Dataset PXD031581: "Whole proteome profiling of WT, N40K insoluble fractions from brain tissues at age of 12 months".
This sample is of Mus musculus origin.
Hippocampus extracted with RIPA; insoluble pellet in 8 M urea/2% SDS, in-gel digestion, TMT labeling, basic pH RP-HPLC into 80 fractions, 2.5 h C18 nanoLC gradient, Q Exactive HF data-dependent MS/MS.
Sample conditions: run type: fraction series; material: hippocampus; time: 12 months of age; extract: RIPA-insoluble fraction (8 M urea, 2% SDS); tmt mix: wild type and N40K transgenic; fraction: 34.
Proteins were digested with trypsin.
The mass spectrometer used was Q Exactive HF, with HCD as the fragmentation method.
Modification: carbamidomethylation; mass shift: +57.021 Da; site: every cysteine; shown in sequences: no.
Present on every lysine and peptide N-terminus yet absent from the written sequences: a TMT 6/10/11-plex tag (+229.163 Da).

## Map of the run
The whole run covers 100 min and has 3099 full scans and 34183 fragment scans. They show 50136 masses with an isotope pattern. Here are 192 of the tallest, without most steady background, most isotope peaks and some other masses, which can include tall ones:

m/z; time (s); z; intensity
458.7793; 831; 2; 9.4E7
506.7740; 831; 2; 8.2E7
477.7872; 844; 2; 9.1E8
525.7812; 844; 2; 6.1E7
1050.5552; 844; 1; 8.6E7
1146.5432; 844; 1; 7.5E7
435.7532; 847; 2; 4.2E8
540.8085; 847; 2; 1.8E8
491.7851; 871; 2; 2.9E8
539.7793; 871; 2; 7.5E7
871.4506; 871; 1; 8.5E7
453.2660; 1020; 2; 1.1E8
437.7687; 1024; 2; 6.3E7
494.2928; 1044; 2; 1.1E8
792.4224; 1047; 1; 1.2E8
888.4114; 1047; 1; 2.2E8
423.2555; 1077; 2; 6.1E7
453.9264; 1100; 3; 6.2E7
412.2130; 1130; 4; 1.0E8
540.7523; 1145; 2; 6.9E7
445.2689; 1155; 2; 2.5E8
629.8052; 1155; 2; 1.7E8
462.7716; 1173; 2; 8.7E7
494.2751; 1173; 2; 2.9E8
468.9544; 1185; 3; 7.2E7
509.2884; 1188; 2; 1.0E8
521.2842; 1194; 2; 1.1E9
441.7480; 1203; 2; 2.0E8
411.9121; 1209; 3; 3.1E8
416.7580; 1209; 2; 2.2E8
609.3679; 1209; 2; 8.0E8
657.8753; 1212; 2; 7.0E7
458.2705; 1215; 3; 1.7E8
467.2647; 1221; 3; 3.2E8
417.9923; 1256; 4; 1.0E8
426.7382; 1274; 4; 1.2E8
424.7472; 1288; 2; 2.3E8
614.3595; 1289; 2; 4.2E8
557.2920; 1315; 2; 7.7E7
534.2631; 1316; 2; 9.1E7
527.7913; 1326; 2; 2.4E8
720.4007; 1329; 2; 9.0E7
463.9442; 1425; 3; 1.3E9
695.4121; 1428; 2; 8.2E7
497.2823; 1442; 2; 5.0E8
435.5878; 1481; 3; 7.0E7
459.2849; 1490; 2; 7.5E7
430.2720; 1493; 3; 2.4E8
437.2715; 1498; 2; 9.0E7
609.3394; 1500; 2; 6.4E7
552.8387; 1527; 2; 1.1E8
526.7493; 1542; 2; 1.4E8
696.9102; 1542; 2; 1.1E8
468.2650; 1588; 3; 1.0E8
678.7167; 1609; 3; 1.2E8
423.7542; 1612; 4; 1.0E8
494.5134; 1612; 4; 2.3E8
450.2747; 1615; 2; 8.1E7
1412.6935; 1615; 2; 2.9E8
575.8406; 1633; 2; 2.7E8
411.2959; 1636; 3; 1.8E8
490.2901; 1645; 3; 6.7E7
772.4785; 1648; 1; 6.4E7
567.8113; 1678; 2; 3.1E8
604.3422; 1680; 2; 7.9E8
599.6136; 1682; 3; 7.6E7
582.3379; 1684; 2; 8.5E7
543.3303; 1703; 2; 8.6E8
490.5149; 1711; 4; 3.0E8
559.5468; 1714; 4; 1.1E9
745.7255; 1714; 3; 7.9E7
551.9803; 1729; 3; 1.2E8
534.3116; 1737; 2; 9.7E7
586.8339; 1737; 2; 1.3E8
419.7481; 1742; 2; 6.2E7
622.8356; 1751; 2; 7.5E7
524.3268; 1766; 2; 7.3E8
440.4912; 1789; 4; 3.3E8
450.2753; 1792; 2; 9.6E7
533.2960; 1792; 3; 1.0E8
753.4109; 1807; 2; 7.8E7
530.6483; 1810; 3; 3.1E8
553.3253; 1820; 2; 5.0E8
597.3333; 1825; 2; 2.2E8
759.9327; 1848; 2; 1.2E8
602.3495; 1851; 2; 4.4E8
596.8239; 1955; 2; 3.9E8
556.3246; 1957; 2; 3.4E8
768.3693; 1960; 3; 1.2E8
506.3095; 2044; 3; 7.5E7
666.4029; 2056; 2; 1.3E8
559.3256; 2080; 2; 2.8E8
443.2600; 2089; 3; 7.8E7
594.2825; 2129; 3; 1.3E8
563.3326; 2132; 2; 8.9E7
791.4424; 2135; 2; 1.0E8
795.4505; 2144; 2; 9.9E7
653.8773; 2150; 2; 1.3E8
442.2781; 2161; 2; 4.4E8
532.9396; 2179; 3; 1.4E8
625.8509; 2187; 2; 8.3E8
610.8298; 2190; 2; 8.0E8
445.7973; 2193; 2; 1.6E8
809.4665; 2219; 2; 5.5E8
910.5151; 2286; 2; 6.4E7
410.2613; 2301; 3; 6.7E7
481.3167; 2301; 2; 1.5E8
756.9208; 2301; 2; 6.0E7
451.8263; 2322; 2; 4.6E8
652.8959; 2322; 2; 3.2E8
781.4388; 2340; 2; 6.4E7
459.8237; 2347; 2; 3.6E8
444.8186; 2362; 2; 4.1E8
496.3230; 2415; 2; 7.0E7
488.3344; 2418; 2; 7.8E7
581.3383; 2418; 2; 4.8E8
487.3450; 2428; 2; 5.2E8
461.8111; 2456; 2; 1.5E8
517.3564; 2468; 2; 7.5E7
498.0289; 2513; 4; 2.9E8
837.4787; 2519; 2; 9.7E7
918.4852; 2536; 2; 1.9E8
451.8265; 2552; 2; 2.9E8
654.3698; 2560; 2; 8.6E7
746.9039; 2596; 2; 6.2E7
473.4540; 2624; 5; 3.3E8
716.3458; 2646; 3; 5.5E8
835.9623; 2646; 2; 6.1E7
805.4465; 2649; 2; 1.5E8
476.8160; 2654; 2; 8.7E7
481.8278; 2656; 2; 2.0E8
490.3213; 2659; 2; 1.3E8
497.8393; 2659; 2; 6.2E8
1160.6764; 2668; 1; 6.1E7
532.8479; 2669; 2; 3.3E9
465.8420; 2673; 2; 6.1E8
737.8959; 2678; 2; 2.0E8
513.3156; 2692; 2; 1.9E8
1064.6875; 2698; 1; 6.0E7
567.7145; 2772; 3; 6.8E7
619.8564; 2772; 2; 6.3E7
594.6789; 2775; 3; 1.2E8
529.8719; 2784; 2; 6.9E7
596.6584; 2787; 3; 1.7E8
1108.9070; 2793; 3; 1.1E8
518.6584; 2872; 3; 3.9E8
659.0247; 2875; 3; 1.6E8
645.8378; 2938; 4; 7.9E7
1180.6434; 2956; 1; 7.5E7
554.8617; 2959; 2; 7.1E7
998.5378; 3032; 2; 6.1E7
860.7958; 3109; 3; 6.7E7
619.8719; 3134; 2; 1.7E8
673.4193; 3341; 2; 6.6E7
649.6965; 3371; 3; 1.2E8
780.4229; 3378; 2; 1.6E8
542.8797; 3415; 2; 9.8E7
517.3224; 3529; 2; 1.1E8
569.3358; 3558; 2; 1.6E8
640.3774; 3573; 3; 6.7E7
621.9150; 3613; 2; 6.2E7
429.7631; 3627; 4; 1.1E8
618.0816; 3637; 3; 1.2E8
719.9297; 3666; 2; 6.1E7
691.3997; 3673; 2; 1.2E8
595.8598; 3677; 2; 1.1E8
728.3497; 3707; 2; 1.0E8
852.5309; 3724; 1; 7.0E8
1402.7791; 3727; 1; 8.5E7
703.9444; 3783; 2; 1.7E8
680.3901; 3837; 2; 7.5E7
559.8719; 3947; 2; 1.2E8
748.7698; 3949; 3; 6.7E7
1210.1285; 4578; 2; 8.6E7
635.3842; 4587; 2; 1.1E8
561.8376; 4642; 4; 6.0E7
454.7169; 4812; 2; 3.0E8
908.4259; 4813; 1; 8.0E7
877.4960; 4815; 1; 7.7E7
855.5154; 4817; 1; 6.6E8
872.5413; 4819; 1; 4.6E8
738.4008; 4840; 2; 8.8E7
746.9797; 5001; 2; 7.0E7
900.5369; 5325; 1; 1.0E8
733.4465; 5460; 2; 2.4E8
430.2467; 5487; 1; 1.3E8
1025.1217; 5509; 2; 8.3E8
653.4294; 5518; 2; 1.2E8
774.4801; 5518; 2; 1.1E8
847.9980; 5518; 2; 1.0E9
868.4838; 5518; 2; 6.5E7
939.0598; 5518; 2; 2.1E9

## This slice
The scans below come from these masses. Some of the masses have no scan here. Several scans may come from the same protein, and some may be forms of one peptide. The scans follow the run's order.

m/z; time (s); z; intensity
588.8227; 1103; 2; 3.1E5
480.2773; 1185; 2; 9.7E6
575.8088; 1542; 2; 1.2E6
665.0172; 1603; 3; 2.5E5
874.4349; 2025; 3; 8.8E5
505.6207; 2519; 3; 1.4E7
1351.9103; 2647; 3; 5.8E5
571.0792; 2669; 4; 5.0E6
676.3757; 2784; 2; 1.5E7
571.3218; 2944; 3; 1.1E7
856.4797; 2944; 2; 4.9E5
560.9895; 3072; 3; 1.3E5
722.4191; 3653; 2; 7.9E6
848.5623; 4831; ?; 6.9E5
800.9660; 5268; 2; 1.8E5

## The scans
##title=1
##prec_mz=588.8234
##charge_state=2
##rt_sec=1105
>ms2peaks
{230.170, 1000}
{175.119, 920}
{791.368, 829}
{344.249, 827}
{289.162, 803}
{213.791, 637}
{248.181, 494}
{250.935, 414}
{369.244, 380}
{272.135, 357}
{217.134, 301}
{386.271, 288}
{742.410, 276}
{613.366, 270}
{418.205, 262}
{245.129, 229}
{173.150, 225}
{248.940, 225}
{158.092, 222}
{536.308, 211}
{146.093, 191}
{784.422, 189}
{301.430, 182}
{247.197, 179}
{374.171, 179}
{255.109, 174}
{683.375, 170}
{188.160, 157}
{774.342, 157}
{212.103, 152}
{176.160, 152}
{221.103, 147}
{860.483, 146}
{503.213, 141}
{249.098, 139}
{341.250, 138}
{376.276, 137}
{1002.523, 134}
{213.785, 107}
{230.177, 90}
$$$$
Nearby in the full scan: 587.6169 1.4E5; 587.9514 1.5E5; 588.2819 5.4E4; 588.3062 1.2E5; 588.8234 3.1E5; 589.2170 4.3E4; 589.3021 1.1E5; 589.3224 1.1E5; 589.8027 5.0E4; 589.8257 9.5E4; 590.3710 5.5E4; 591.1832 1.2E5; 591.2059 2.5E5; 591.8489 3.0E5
ID: RPFEENR
Confidence in the match: 95%
Protein: Heterogeneous nuclear ribonucleoprotein U-like protein 1 (Hnrnpul1, Q8VDM6)
Annotated peaks: y1 (175.119), y2 (289.162), y3 (418.205), y6 (791.368), b1 (386.271), b6 (1002.523), y1-NH3 (158.092), y2-NH3 (272.135), y6-NH3 (774.342), b3-NH3 (613.366), b4-NH3 (742.410), int(PFE) (374.171), int(PFEE) (503.213), intact tag (230.170)

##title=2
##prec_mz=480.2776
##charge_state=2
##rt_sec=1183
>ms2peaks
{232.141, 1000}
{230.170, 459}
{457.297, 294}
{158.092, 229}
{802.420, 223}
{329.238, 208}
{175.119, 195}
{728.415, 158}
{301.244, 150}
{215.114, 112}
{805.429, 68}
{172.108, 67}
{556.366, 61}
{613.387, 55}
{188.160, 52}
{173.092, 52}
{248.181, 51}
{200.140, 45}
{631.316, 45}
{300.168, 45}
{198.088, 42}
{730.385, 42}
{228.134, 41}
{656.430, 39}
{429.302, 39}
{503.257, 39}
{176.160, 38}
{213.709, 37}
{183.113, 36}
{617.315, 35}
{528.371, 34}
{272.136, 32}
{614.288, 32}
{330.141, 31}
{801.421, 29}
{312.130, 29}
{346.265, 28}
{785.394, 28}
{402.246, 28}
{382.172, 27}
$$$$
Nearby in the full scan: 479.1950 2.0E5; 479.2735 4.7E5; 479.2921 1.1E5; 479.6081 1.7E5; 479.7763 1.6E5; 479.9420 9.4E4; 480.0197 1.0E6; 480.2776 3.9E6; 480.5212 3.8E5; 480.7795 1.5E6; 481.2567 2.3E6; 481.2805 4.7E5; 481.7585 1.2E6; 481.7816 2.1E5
ID: VQVGDGR
Confidence in the match: 99%
Protein: Basal cell adhesion molecule (Bcam, Q9R069)
Annotated peaks: y1 (175.119), y2 (232.141), y5 (503.257), y6 (631.316), b1 (329.238), b2 (457.297), b3 (556.366), b4 (613.387), b5 (728.415), y1-NH3 (158.092), y2-NH3 (215.114), y3-NH3 (330.141), y6-NH3 (614.288), a1 (301.244), a2 (429.302), a3 (528.371), int(QV-CO) (200.140), int(QV) (228.134), intact tag (230.170)

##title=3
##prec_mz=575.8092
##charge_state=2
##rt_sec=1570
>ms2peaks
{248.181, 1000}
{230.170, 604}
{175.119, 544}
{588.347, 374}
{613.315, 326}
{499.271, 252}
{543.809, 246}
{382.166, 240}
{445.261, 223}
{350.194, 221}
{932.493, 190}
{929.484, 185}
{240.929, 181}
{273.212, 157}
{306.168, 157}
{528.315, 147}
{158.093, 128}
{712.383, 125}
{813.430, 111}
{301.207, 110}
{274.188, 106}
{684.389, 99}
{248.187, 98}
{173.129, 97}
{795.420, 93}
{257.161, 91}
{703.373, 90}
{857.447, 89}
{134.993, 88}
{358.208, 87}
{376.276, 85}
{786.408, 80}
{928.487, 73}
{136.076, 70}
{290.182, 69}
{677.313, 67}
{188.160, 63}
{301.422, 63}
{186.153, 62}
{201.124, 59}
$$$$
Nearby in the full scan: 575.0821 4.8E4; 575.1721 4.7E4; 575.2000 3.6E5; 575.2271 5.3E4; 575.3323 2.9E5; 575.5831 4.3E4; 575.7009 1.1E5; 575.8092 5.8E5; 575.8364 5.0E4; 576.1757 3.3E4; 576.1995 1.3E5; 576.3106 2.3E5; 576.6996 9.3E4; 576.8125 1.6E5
ID: AM[Oxidation]DNVTVR
Confidence in the match: 99%
Protein: Opioid binding protein/cell adhesion molecule-like (Opcml, G5E8G3)
Annotated peaks: y1 (175.119), y2 (274.188), y5 (588.347), y6 (703.373), b1 (301.207), b4 (677.313), y1-NH3 (158.093), y2-NH3 (257.161), y3-NH3 (358.208), y7-CH4SO (786.408), b3-CH4SO (499.271), b4-CH4SO (613.315), b5-CH4SO (712.383), b6-CH4SO (813.430), a1 (273.212), precursor-CH4SO 2+ (543.809), intact tag (230.170)

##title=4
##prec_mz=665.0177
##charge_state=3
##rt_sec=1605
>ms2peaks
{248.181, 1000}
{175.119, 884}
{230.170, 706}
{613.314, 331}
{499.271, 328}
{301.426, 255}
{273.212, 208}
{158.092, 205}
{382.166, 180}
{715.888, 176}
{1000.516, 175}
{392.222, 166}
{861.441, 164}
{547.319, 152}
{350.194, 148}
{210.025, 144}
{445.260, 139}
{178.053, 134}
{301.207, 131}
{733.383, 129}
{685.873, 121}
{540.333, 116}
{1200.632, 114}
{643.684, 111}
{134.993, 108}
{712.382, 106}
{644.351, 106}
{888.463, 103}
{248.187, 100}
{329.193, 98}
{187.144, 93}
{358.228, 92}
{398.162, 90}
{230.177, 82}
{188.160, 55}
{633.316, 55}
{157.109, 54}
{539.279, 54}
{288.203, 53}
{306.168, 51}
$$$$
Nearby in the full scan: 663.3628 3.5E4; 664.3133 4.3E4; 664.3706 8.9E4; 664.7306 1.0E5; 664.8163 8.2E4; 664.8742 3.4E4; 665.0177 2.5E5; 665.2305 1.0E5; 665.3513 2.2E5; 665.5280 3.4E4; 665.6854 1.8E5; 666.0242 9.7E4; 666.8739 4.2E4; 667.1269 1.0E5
ID: AM[Oxidation]DNVTVRQGESATLR
Confidence in the match: 90%
Protein: Opioid binding protein/cell adhesion molecule-like (Opcml, G5E8G3)
Annotated peaks: y1 (175.119), y2 (288.203), y5 (547.319), y7 (733.383), y8 (861.441), y13 2+ (715.888), b1 (301.207), y1-H2O (157.109), y1-NH3 (158.092), y9-NH3 (1000.516), y11-NH3 (1200.632), b3-CH4SO (499.271), b4-CH4SO (613.314), b5-CH4SO (712.382), a1 (273.212), precursor-CH4SO 3+ (643.684), intact tag (230.170)

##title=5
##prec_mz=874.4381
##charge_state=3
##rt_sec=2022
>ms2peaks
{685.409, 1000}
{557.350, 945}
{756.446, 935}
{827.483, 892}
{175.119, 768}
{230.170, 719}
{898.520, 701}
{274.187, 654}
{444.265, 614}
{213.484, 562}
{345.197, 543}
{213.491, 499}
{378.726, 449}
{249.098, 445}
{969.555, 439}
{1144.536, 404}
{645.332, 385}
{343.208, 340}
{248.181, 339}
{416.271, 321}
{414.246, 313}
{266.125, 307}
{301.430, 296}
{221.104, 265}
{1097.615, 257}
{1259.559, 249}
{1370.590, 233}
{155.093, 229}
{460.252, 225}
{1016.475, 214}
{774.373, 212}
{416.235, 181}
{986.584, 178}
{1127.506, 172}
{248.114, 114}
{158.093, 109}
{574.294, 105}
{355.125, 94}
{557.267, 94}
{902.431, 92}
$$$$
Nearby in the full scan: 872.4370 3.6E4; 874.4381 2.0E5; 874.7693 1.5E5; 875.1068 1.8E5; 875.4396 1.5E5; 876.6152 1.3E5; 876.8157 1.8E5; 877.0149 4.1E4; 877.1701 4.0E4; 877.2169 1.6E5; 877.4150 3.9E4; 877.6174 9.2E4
ID: DVLQAAAAQHQDQNQEANGEVR
Confidence in the match: 99%
Protein: Golgin subfamily A member 3 (Golga3, P55937)
Annotated peaks: y1 (175.119), y2 (274.187), y4 (460.252), y5 (574.294), y6 (645.332), y7 (774.373), y8 (902.431), y9 (1016.475), y10 (1144.536), y11 (1259.559), b1 (345.197), b2 (444.265), b3 (557.350), b4 (685.409), b5 (756.446), b6 (827.483), b7 (898.520), b8 (969.555), b9 (1097.615), y1-NH3 (158.093), y5-NH3 (557.267), y10-NH3 (1127.506), y12-NH3 (1370.590), a2 (416.271), int(QH) (266.125), intact tag (230.170)

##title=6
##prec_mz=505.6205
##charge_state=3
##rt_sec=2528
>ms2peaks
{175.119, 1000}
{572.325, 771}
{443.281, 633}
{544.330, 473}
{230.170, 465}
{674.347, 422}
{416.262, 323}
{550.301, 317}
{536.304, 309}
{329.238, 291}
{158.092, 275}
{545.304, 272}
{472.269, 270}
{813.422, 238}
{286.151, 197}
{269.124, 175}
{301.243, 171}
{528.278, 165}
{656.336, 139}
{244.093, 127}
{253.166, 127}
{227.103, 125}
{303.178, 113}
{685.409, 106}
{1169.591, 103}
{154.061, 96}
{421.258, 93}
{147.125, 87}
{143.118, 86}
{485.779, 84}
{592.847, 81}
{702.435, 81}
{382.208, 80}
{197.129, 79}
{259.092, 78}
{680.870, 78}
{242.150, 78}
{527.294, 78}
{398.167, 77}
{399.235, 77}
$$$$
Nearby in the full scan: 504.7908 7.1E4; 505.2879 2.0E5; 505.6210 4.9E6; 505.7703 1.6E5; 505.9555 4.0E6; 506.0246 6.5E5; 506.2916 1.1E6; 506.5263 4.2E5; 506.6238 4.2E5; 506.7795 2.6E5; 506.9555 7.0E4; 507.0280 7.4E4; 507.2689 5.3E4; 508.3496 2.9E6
ID: VNELREELQR
Confidence in the match: 99%
Protein: Heterogeneous nuclear ribonucleoprotein U-like protein 1 (Hnrnpul1, Q8VDM6)
Annotated peaks: y1 (175.119), y2 (303.178), y3 (416.262), y4 (545.304), y5 (674.347), y7 2+ (472.269), b1 (329.238), b2 (443.281), b3 (572.325), b4 (685.409), b5 2+ (421.258), b6 2+ (485.779), b7 2+ (550.301), y1-NH3 (158.092), y2-NH3 (286.151), y3-NH3 (399.235), y4-H2O (527.294), y4-NH3 (528.278), y5-H2O (656.336), y6-NH3 (813.422), y9-NH3 (1169.591), a1 (301.243), a3 (544.330), int(LQ) (242.150), int(NE) (244.093), int(EE) (259.092), intact tag (230.170)

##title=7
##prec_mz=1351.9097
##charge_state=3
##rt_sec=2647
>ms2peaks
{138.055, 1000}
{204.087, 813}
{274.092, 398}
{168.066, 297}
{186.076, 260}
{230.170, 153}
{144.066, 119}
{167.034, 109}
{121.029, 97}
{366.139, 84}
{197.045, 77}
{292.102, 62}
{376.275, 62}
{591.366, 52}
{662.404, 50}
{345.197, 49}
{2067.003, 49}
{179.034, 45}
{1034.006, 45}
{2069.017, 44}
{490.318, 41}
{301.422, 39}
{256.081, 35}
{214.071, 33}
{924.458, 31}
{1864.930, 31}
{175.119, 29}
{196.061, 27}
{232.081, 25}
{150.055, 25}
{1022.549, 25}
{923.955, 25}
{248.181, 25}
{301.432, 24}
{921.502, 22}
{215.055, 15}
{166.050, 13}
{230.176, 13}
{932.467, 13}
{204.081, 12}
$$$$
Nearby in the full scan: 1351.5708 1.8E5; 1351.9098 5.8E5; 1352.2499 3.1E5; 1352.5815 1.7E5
ID: DYGNYTCVATNK plus an N-glycan near 2190 Da; its composition is open
Confidence in the match: 90%
Protein: Opioid binding protein/cell adhesion molecule-like (Opcml, G5E8G3)
Annotated peaks: y1 (376.275), y2 (490.318), y3 (591.366), y4 (662.404), y6 (921.502), y7 (1022.549), b1 (345.197), HexNAc fragment (138.055), HexNAc fragment (144.066), HexNAc-2H2O (168.066), HexNAc-H2O (186.076), HexNAc (204.087), NeuAc-H2O (274.092), NeuAc (292.102), HexHexNAc (366.139), Y0 2+ (932.467), Y1 2+ (1034.006), Y1 (2067.003), intact tag (230.170)

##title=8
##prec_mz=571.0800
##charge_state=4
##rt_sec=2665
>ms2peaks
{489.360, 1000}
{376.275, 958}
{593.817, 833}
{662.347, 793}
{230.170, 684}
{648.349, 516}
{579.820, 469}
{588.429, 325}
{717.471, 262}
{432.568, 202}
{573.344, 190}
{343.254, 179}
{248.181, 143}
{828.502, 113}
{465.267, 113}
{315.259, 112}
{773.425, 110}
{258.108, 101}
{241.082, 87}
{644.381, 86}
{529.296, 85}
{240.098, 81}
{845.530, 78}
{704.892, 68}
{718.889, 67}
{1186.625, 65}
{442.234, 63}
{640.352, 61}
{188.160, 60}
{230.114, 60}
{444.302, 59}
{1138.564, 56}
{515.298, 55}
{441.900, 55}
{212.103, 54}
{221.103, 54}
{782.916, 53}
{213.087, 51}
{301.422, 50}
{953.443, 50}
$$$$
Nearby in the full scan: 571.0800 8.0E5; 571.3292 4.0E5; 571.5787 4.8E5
ID: ITEAERQEHIQEVLK
Confidence in the match: 99%
Protein: Dedicator of cytokinesis protein 4 (Dock4, P59764)
Annotated peaks: y1 (376.275), y2 (489.360), y3 (588.429), y4 (717.471), y5 (845.530), b1 (343.254), b2 (444.302), b3 (573.344), b4 (644.381), b5 (773.425), b6 2+ (465.267), b7 2+ (529.296), b8 (1186.625), b8 2+ (593.817), b9 2+ (662.347), b9 3+ (441.900), b10 2+ (718.889), b11 2+ (782.916), y5-NH3 (828.502), a1 (315.259), int(QE-CO) (230.114), int(QE-H2O) (240.098), int(QE) (258.108), intact tag (230.170), b9 3+ isotope (442.234)

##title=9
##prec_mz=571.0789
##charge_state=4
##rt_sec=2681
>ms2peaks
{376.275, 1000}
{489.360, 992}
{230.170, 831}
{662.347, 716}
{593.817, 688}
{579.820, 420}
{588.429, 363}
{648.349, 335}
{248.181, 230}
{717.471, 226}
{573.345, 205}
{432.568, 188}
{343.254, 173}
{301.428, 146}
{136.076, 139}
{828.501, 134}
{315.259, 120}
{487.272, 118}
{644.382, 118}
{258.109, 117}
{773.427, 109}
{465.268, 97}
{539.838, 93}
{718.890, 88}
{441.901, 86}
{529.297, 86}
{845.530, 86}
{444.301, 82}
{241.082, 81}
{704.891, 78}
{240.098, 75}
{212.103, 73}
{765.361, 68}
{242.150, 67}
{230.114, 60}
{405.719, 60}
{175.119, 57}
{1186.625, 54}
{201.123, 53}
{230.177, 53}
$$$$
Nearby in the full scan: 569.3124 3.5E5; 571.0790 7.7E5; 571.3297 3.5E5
The same precursor as scan 8 and at about the same time. Shared peaks include that scan's b9 2+, b9 3+, b10 2+, y1, y2, y3, y4 and y5.
ID: ITEAERQEHIQEVLK
Confidence in the match: 99%
Protein: Dedicator of cytokinesis protein 4 (Dock4, P59764)
Annotated peaks: y1 (376.275), y2 (489.360), y3 (588.429), y4 (717.471), y5 (845.530), b1 (343.254), b2 (444.301), b3 (573.345), b4 (644.382), b5 (773.427), b6 2+ (465.268), b7 2+ (529.297), b8 (1186.625), b8 2+ (593.817), b9 2+ (662.347), b9 3+ (441.901), b10 2+ (718.890), y5-NH3 (828.501), a1 (315.259), int(QE-CO) (230.114), int(QE-H2O) (240.098), int(IQ) (242.150), int(QE) (258.109), intact tag (230.170)

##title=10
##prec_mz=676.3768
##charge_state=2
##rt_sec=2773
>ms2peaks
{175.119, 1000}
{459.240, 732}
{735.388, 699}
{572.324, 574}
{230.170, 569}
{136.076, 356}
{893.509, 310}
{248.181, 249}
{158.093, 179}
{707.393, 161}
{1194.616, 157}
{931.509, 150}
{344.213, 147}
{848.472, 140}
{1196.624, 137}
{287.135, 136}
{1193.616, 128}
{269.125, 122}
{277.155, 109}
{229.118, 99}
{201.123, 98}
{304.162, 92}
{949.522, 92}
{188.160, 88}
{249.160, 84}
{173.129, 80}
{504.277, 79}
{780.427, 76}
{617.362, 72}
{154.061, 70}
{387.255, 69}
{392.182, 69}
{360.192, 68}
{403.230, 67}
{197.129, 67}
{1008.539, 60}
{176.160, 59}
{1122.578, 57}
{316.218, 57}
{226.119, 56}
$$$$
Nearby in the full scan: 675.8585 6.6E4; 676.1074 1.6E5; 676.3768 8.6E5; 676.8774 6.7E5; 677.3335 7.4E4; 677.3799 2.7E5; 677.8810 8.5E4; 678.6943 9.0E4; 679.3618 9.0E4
ID: NDLYITVER
Confidence in the match: 99%
Protein: Dedicator of cytokinesis protein 4 (Dock4, P59764)
Annotated peaks: y1 (175.119), y2 (304.162), y3 (403.230), y4 (504.277), y5 (617.362), y6 (780.427), y7 (893.509), y8 (1008.539), b1 (344.213), b2 (459.240), b3 (572.324), b4 (735.388), b5 (848.472), b6 (949.522), y1-NH3 (158.093), y2-NH3 (287.135), b6-H2O (931.509), a1 (316.218), a4 (707.393), int(TV-CO) (173.129), int(TV) (201.123), int(DL) (229.118), int(LY-CO) (249.160), int(LY) (277.155), int(DLY) (392.182), imm(Y) (136.076), intact tag (230.170)

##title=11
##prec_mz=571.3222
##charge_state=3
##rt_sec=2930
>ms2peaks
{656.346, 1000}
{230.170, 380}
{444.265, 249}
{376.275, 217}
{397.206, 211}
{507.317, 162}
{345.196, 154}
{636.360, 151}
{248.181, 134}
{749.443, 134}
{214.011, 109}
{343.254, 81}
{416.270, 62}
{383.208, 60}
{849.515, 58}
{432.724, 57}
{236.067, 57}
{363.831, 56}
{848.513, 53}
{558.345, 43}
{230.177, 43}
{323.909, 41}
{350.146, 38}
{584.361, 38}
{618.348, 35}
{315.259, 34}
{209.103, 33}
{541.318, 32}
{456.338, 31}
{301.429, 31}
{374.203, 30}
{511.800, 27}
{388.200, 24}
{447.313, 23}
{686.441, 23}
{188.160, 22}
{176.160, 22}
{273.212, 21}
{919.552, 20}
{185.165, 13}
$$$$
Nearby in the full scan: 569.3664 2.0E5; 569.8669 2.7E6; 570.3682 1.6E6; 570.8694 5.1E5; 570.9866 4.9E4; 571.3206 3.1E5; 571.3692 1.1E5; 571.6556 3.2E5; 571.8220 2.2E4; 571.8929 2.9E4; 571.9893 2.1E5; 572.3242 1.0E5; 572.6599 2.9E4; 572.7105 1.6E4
ID: DVPDHAVLEMK
Confidence in the match: 99%
Protein: Heterogeneous nuclear ribonucleoprotein U-like protein 1 (Hnrnpul1, Q8VDM6)
Annotated peaks: y1 (376.275), y2 (507.317), y3 (636.360), y4 (749.443), y5 (848.513), y6 (919.552), b1 (345.196), b2 (444.265), b3 (541.318), b4 (656.346), b5 2+ (397.206), b6 2+ (432.724), y3-H2O (618.348), b5-H2O 2+ (388.200), a2 (416.270), int(HA) (209.103), int(PDH) (350.146), intact tag (230.170), y5 isotope (849.515)

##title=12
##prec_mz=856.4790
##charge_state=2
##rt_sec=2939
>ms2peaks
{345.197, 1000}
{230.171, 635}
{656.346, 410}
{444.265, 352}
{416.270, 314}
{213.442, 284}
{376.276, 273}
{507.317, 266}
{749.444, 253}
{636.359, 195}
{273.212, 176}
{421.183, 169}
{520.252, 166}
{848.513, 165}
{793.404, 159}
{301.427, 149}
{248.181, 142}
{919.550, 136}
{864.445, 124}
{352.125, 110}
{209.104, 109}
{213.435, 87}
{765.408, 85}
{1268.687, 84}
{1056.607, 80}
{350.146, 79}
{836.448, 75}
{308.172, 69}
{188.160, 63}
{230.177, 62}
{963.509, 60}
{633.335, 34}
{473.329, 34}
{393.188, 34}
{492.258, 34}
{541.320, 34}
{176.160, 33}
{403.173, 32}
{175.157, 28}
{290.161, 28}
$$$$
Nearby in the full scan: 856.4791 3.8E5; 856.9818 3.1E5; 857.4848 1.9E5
The same neutral mass as scan 11, in a different charge state and at about the same time. The peaks in common include scan 11's b3, b4, y1, y2, y3, y4, y5 and y6.
ID: DVPDHAVLEMK
Confidence in the match: 99%
Protein: Heterogeneous nuclear ribonucleoprotein U-like protein 1 (Hnrnpul1, Q8VDM6)
Annotated peaks: y1 (376.276), y2 (507.317), y3 (636.359), y4 (749.444), y5 (848.513), y6 (919.550), y7 (1056.607), y9 (1268.687), b1 (345.197), b2 (444.265), b3 (541.320), b4 (656.346), b5 (793.404), b6 (864.445), b7 (963.509), a2 (416.270), a5 (765.408), a6 (836.448), int(HA) (209.104), int(HAV) (308.172), int(PDH) (350.146), int(PDHA) (421.183), int(PDHAV) (520.252), int(PDHAVL) (633.335), intact tag (230.171)

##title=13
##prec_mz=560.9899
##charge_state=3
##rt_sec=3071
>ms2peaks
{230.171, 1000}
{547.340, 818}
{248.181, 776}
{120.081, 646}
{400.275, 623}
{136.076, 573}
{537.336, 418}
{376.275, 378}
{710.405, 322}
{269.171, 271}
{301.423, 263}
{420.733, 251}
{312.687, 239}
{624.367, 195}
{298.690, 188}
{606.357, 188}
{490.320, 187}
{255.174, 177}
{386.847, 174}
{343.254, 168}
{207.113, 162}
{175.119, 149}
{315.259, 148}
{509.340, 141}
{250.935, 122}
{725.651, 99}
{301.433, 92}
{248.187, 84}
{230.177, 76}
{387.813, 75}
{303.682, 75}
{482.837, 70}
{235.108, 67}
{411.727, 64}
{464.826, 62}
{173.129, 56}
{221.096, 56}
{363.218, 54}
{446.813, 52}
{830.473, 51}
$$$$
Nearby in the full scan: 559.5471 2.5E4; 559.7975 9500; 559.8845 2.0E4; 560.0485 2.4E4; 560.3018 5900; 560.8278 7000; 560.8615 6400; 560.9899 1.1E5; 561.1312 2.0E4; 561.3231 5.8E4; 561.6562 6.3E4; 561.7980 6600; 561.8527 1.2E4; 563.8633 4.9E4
ID: LGHSFSLYGNK
Confidence in the match: 99%
Protein: Host cell factor 2 (Hcfc2, Q9D968)
Annotated peaks: y1 (376.275), y2 (490.320), y3 (547.340), y4 (710.405), b1 (343.254), b2 (400.275), b3 (537.336), b3 2+ (269.171), b4 (624.367), b4 2+ (312.687), b4-H2O (606.357), b4-H2O 2+ (303.682), b6-H2O 2+ (420.733), a1 (315.259), a3 (509.340), int(SF-CO) (207.113), int(SF) (235.108), imm(F) (120.081), imm(Y) (136.076), intact tag (230.171)

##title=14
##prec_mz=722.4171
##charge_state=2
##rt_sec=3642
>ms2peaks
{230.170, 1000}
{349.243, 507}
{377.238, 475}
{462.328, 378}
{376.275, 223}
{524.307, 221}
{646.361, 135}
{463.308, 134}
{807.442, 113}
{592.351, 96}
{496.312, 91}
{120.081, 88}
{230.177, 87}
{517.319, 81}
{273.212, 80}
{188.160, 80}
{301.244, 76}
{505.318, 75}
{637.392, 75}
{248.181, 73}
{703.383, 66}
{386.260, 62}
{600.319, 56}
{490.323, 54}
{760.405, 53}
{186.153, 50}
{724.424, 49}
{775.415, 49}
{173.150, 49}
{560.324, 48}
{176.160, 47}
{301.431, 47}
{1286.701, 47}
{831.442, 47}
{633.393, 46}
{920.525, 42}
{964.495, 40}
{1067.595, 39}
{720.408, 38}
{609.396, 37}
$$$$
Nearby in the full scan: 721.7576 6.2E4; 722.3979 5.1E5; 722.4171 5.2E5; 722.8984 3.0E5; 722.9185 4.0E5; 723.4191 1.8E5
ID: FFLSQESK
Confidence in the match: 99%
Protein: Dedicator of cytokinesis protein 4 (Dock4, P59764)
Annotated peaks: y1 (376.275), y2 (463.308), y3 (592.351), y4 (720.408), y5 (807.442), y6 (920.525), y7 (1067.595), b1 (377.238), b2 (524.307), b3 (637.392), b4 (724.424), y4-NH3 (703.383), b6-NH3 (964.495), a1 (349.243), a2 (496.312), a3 (609.396), imm(F) (120.081), intact tag (230.170)

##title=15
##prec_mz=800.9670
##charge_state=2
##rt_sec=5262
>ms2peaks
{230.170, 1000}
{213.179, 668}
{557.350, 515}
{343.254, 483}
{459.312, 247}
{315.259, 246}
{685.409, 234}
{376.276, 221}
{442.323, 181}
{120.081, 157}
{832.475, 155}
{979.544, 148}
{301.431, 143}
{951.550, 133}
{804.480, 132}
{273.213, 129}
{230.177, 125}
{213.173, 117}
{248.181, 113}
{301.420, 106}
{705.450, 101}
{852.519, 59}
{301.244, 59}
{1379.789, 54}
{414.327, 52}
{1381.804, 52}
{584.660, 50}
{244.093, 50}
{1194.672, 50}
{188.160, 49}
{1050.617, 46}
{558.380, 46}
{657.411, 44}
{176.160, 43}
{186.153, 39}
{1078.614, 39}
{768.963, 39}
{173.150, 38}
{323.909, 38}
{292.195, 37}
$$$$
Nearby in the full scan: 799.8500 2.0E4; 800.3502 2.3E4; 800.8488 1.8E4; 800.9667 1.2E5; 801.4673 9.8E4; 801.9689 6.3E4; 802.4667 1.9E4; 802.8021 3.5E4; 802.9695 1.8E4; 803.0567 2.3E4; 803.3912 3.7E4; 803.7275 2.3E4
ID: LVDQFFVM[Oxidation]K
Confidence in the match: 99%
Protein: Dedicator of cytokinesis protein 4 (Dock4, P59764)
Annotated peaks: y1 (376.276), b1 (343.254), b2 (442.323), b3 (557.350), b4 (685.409), b5 (832.475), b6 (979.544), b7 (1078.614), y2-CH4SO (459.312), y3-CH4SO (558.380), y4-CH4SO (705.450), y5-CH4SO (852.519), y8-CH4SO (1194.672), a1 (315.259), a2 (414.327), a4 (657.411), a5 (804.480), a6 (951.550), a7 (1050.617), precursor-CH4SO 2+ (768.963), imm(F) (120.081), intact tag (230.170)

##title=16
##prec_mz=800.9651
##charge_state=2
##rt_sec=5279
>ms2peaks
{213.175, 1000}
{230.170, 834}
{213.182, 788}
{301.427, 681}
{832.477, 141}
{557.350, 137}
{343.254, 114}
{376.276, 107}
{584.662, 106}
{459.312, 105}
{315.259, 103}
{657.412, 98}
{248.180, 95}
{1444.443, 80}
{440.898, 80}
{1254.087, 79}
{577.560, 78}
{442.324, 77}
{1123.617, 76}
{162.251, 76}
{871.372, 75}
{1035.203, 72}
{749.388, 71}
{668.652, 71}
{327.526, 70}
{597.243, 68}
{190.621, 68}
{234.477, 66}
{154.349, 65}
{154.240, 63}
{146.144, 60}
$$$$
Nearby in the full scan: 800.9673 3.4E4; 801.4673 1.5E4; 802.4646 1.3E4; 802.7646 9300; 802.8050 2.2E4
Same precursor as scan 15 and at about the same time. Recurring here: that scan's b1, b2, b3, b5 and y1.
ID: LVDQFFVM[Oxidation]K
Confidence in the match: 90%
Protein: Dedicator of cytokinesis protein 4 (Dock4, P59764)
Annotated peaks: y1 (376.276), b1 (343.254), b2 (442.324), b3 (557.350), b5 (832.477), y2-CH4SO (459.312), a1 (315.259), intact tag (230.170)

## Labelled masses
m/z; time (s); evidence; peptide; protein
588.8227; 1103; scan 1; RPFEENR; Hnrnpul1
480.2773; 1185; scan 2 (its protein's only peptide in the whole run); VQVGDGR; Bcam (rests on one peptide)
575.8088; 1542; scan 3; AM[Oxidation]DNVTVR; Opcml
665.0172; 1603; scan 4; AM[Oxidation]DNVTVRQGESATLR; Opcml
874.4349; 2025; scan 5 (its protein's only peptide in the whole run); DVLQAAAAQHQDQNQEANGEVR; Golga3 (rests on one peptide)
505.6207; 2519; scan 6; VNELREELQR; Hnrnpul1
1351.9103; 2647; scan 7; DYGNYTCVATNK with an N-glycan of about 2190 Da, composition not settled; Opcml
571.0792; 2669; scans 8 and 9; ITEAERQEHIQEVLK; Dock4
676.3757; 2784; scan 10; NDLYITVER; Dock4
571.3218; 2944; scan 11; DVPDHAVLEMK; Hnrnpul1
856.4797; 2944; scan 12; DVPDHAVLEMK; Hnrnpul1
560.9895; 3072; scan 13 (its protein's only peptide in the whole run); LGHSFSLYGNK; Hcfc2 (rests on one peptide)
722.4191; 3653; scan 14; FFLSQESK; Dock4
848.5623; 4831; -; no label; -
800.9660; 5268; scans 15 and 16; LVDQFFVM[Oxidation]K; Dock4

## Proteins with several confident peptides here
- Scans 1, 6, 11 and 12: 3 peptides of Heterogeneous nuclear ribonucleoprotein U-like protein 1 (Hnrnpul1, Q8VDM6). These scans cover residues 8-17, 174-180 and 553-563 of its 859 residues.
- Scans 3, 4 and 7: 3 peptides of Opioid binding protein/cell adhesion molecule-like (Opcml, G5E8G3). These scans cover residues 41-56 and 290-301 of its 345 residues.
- Scans 8, 9, 10, 14, 15 and 16: 4 peptides of Dedicator of cytokinesis protein 4 (Dock4, P59764). These scans cover residues 402-410, 689-703, 744-751 and 1585-1593 of its 1978 residues.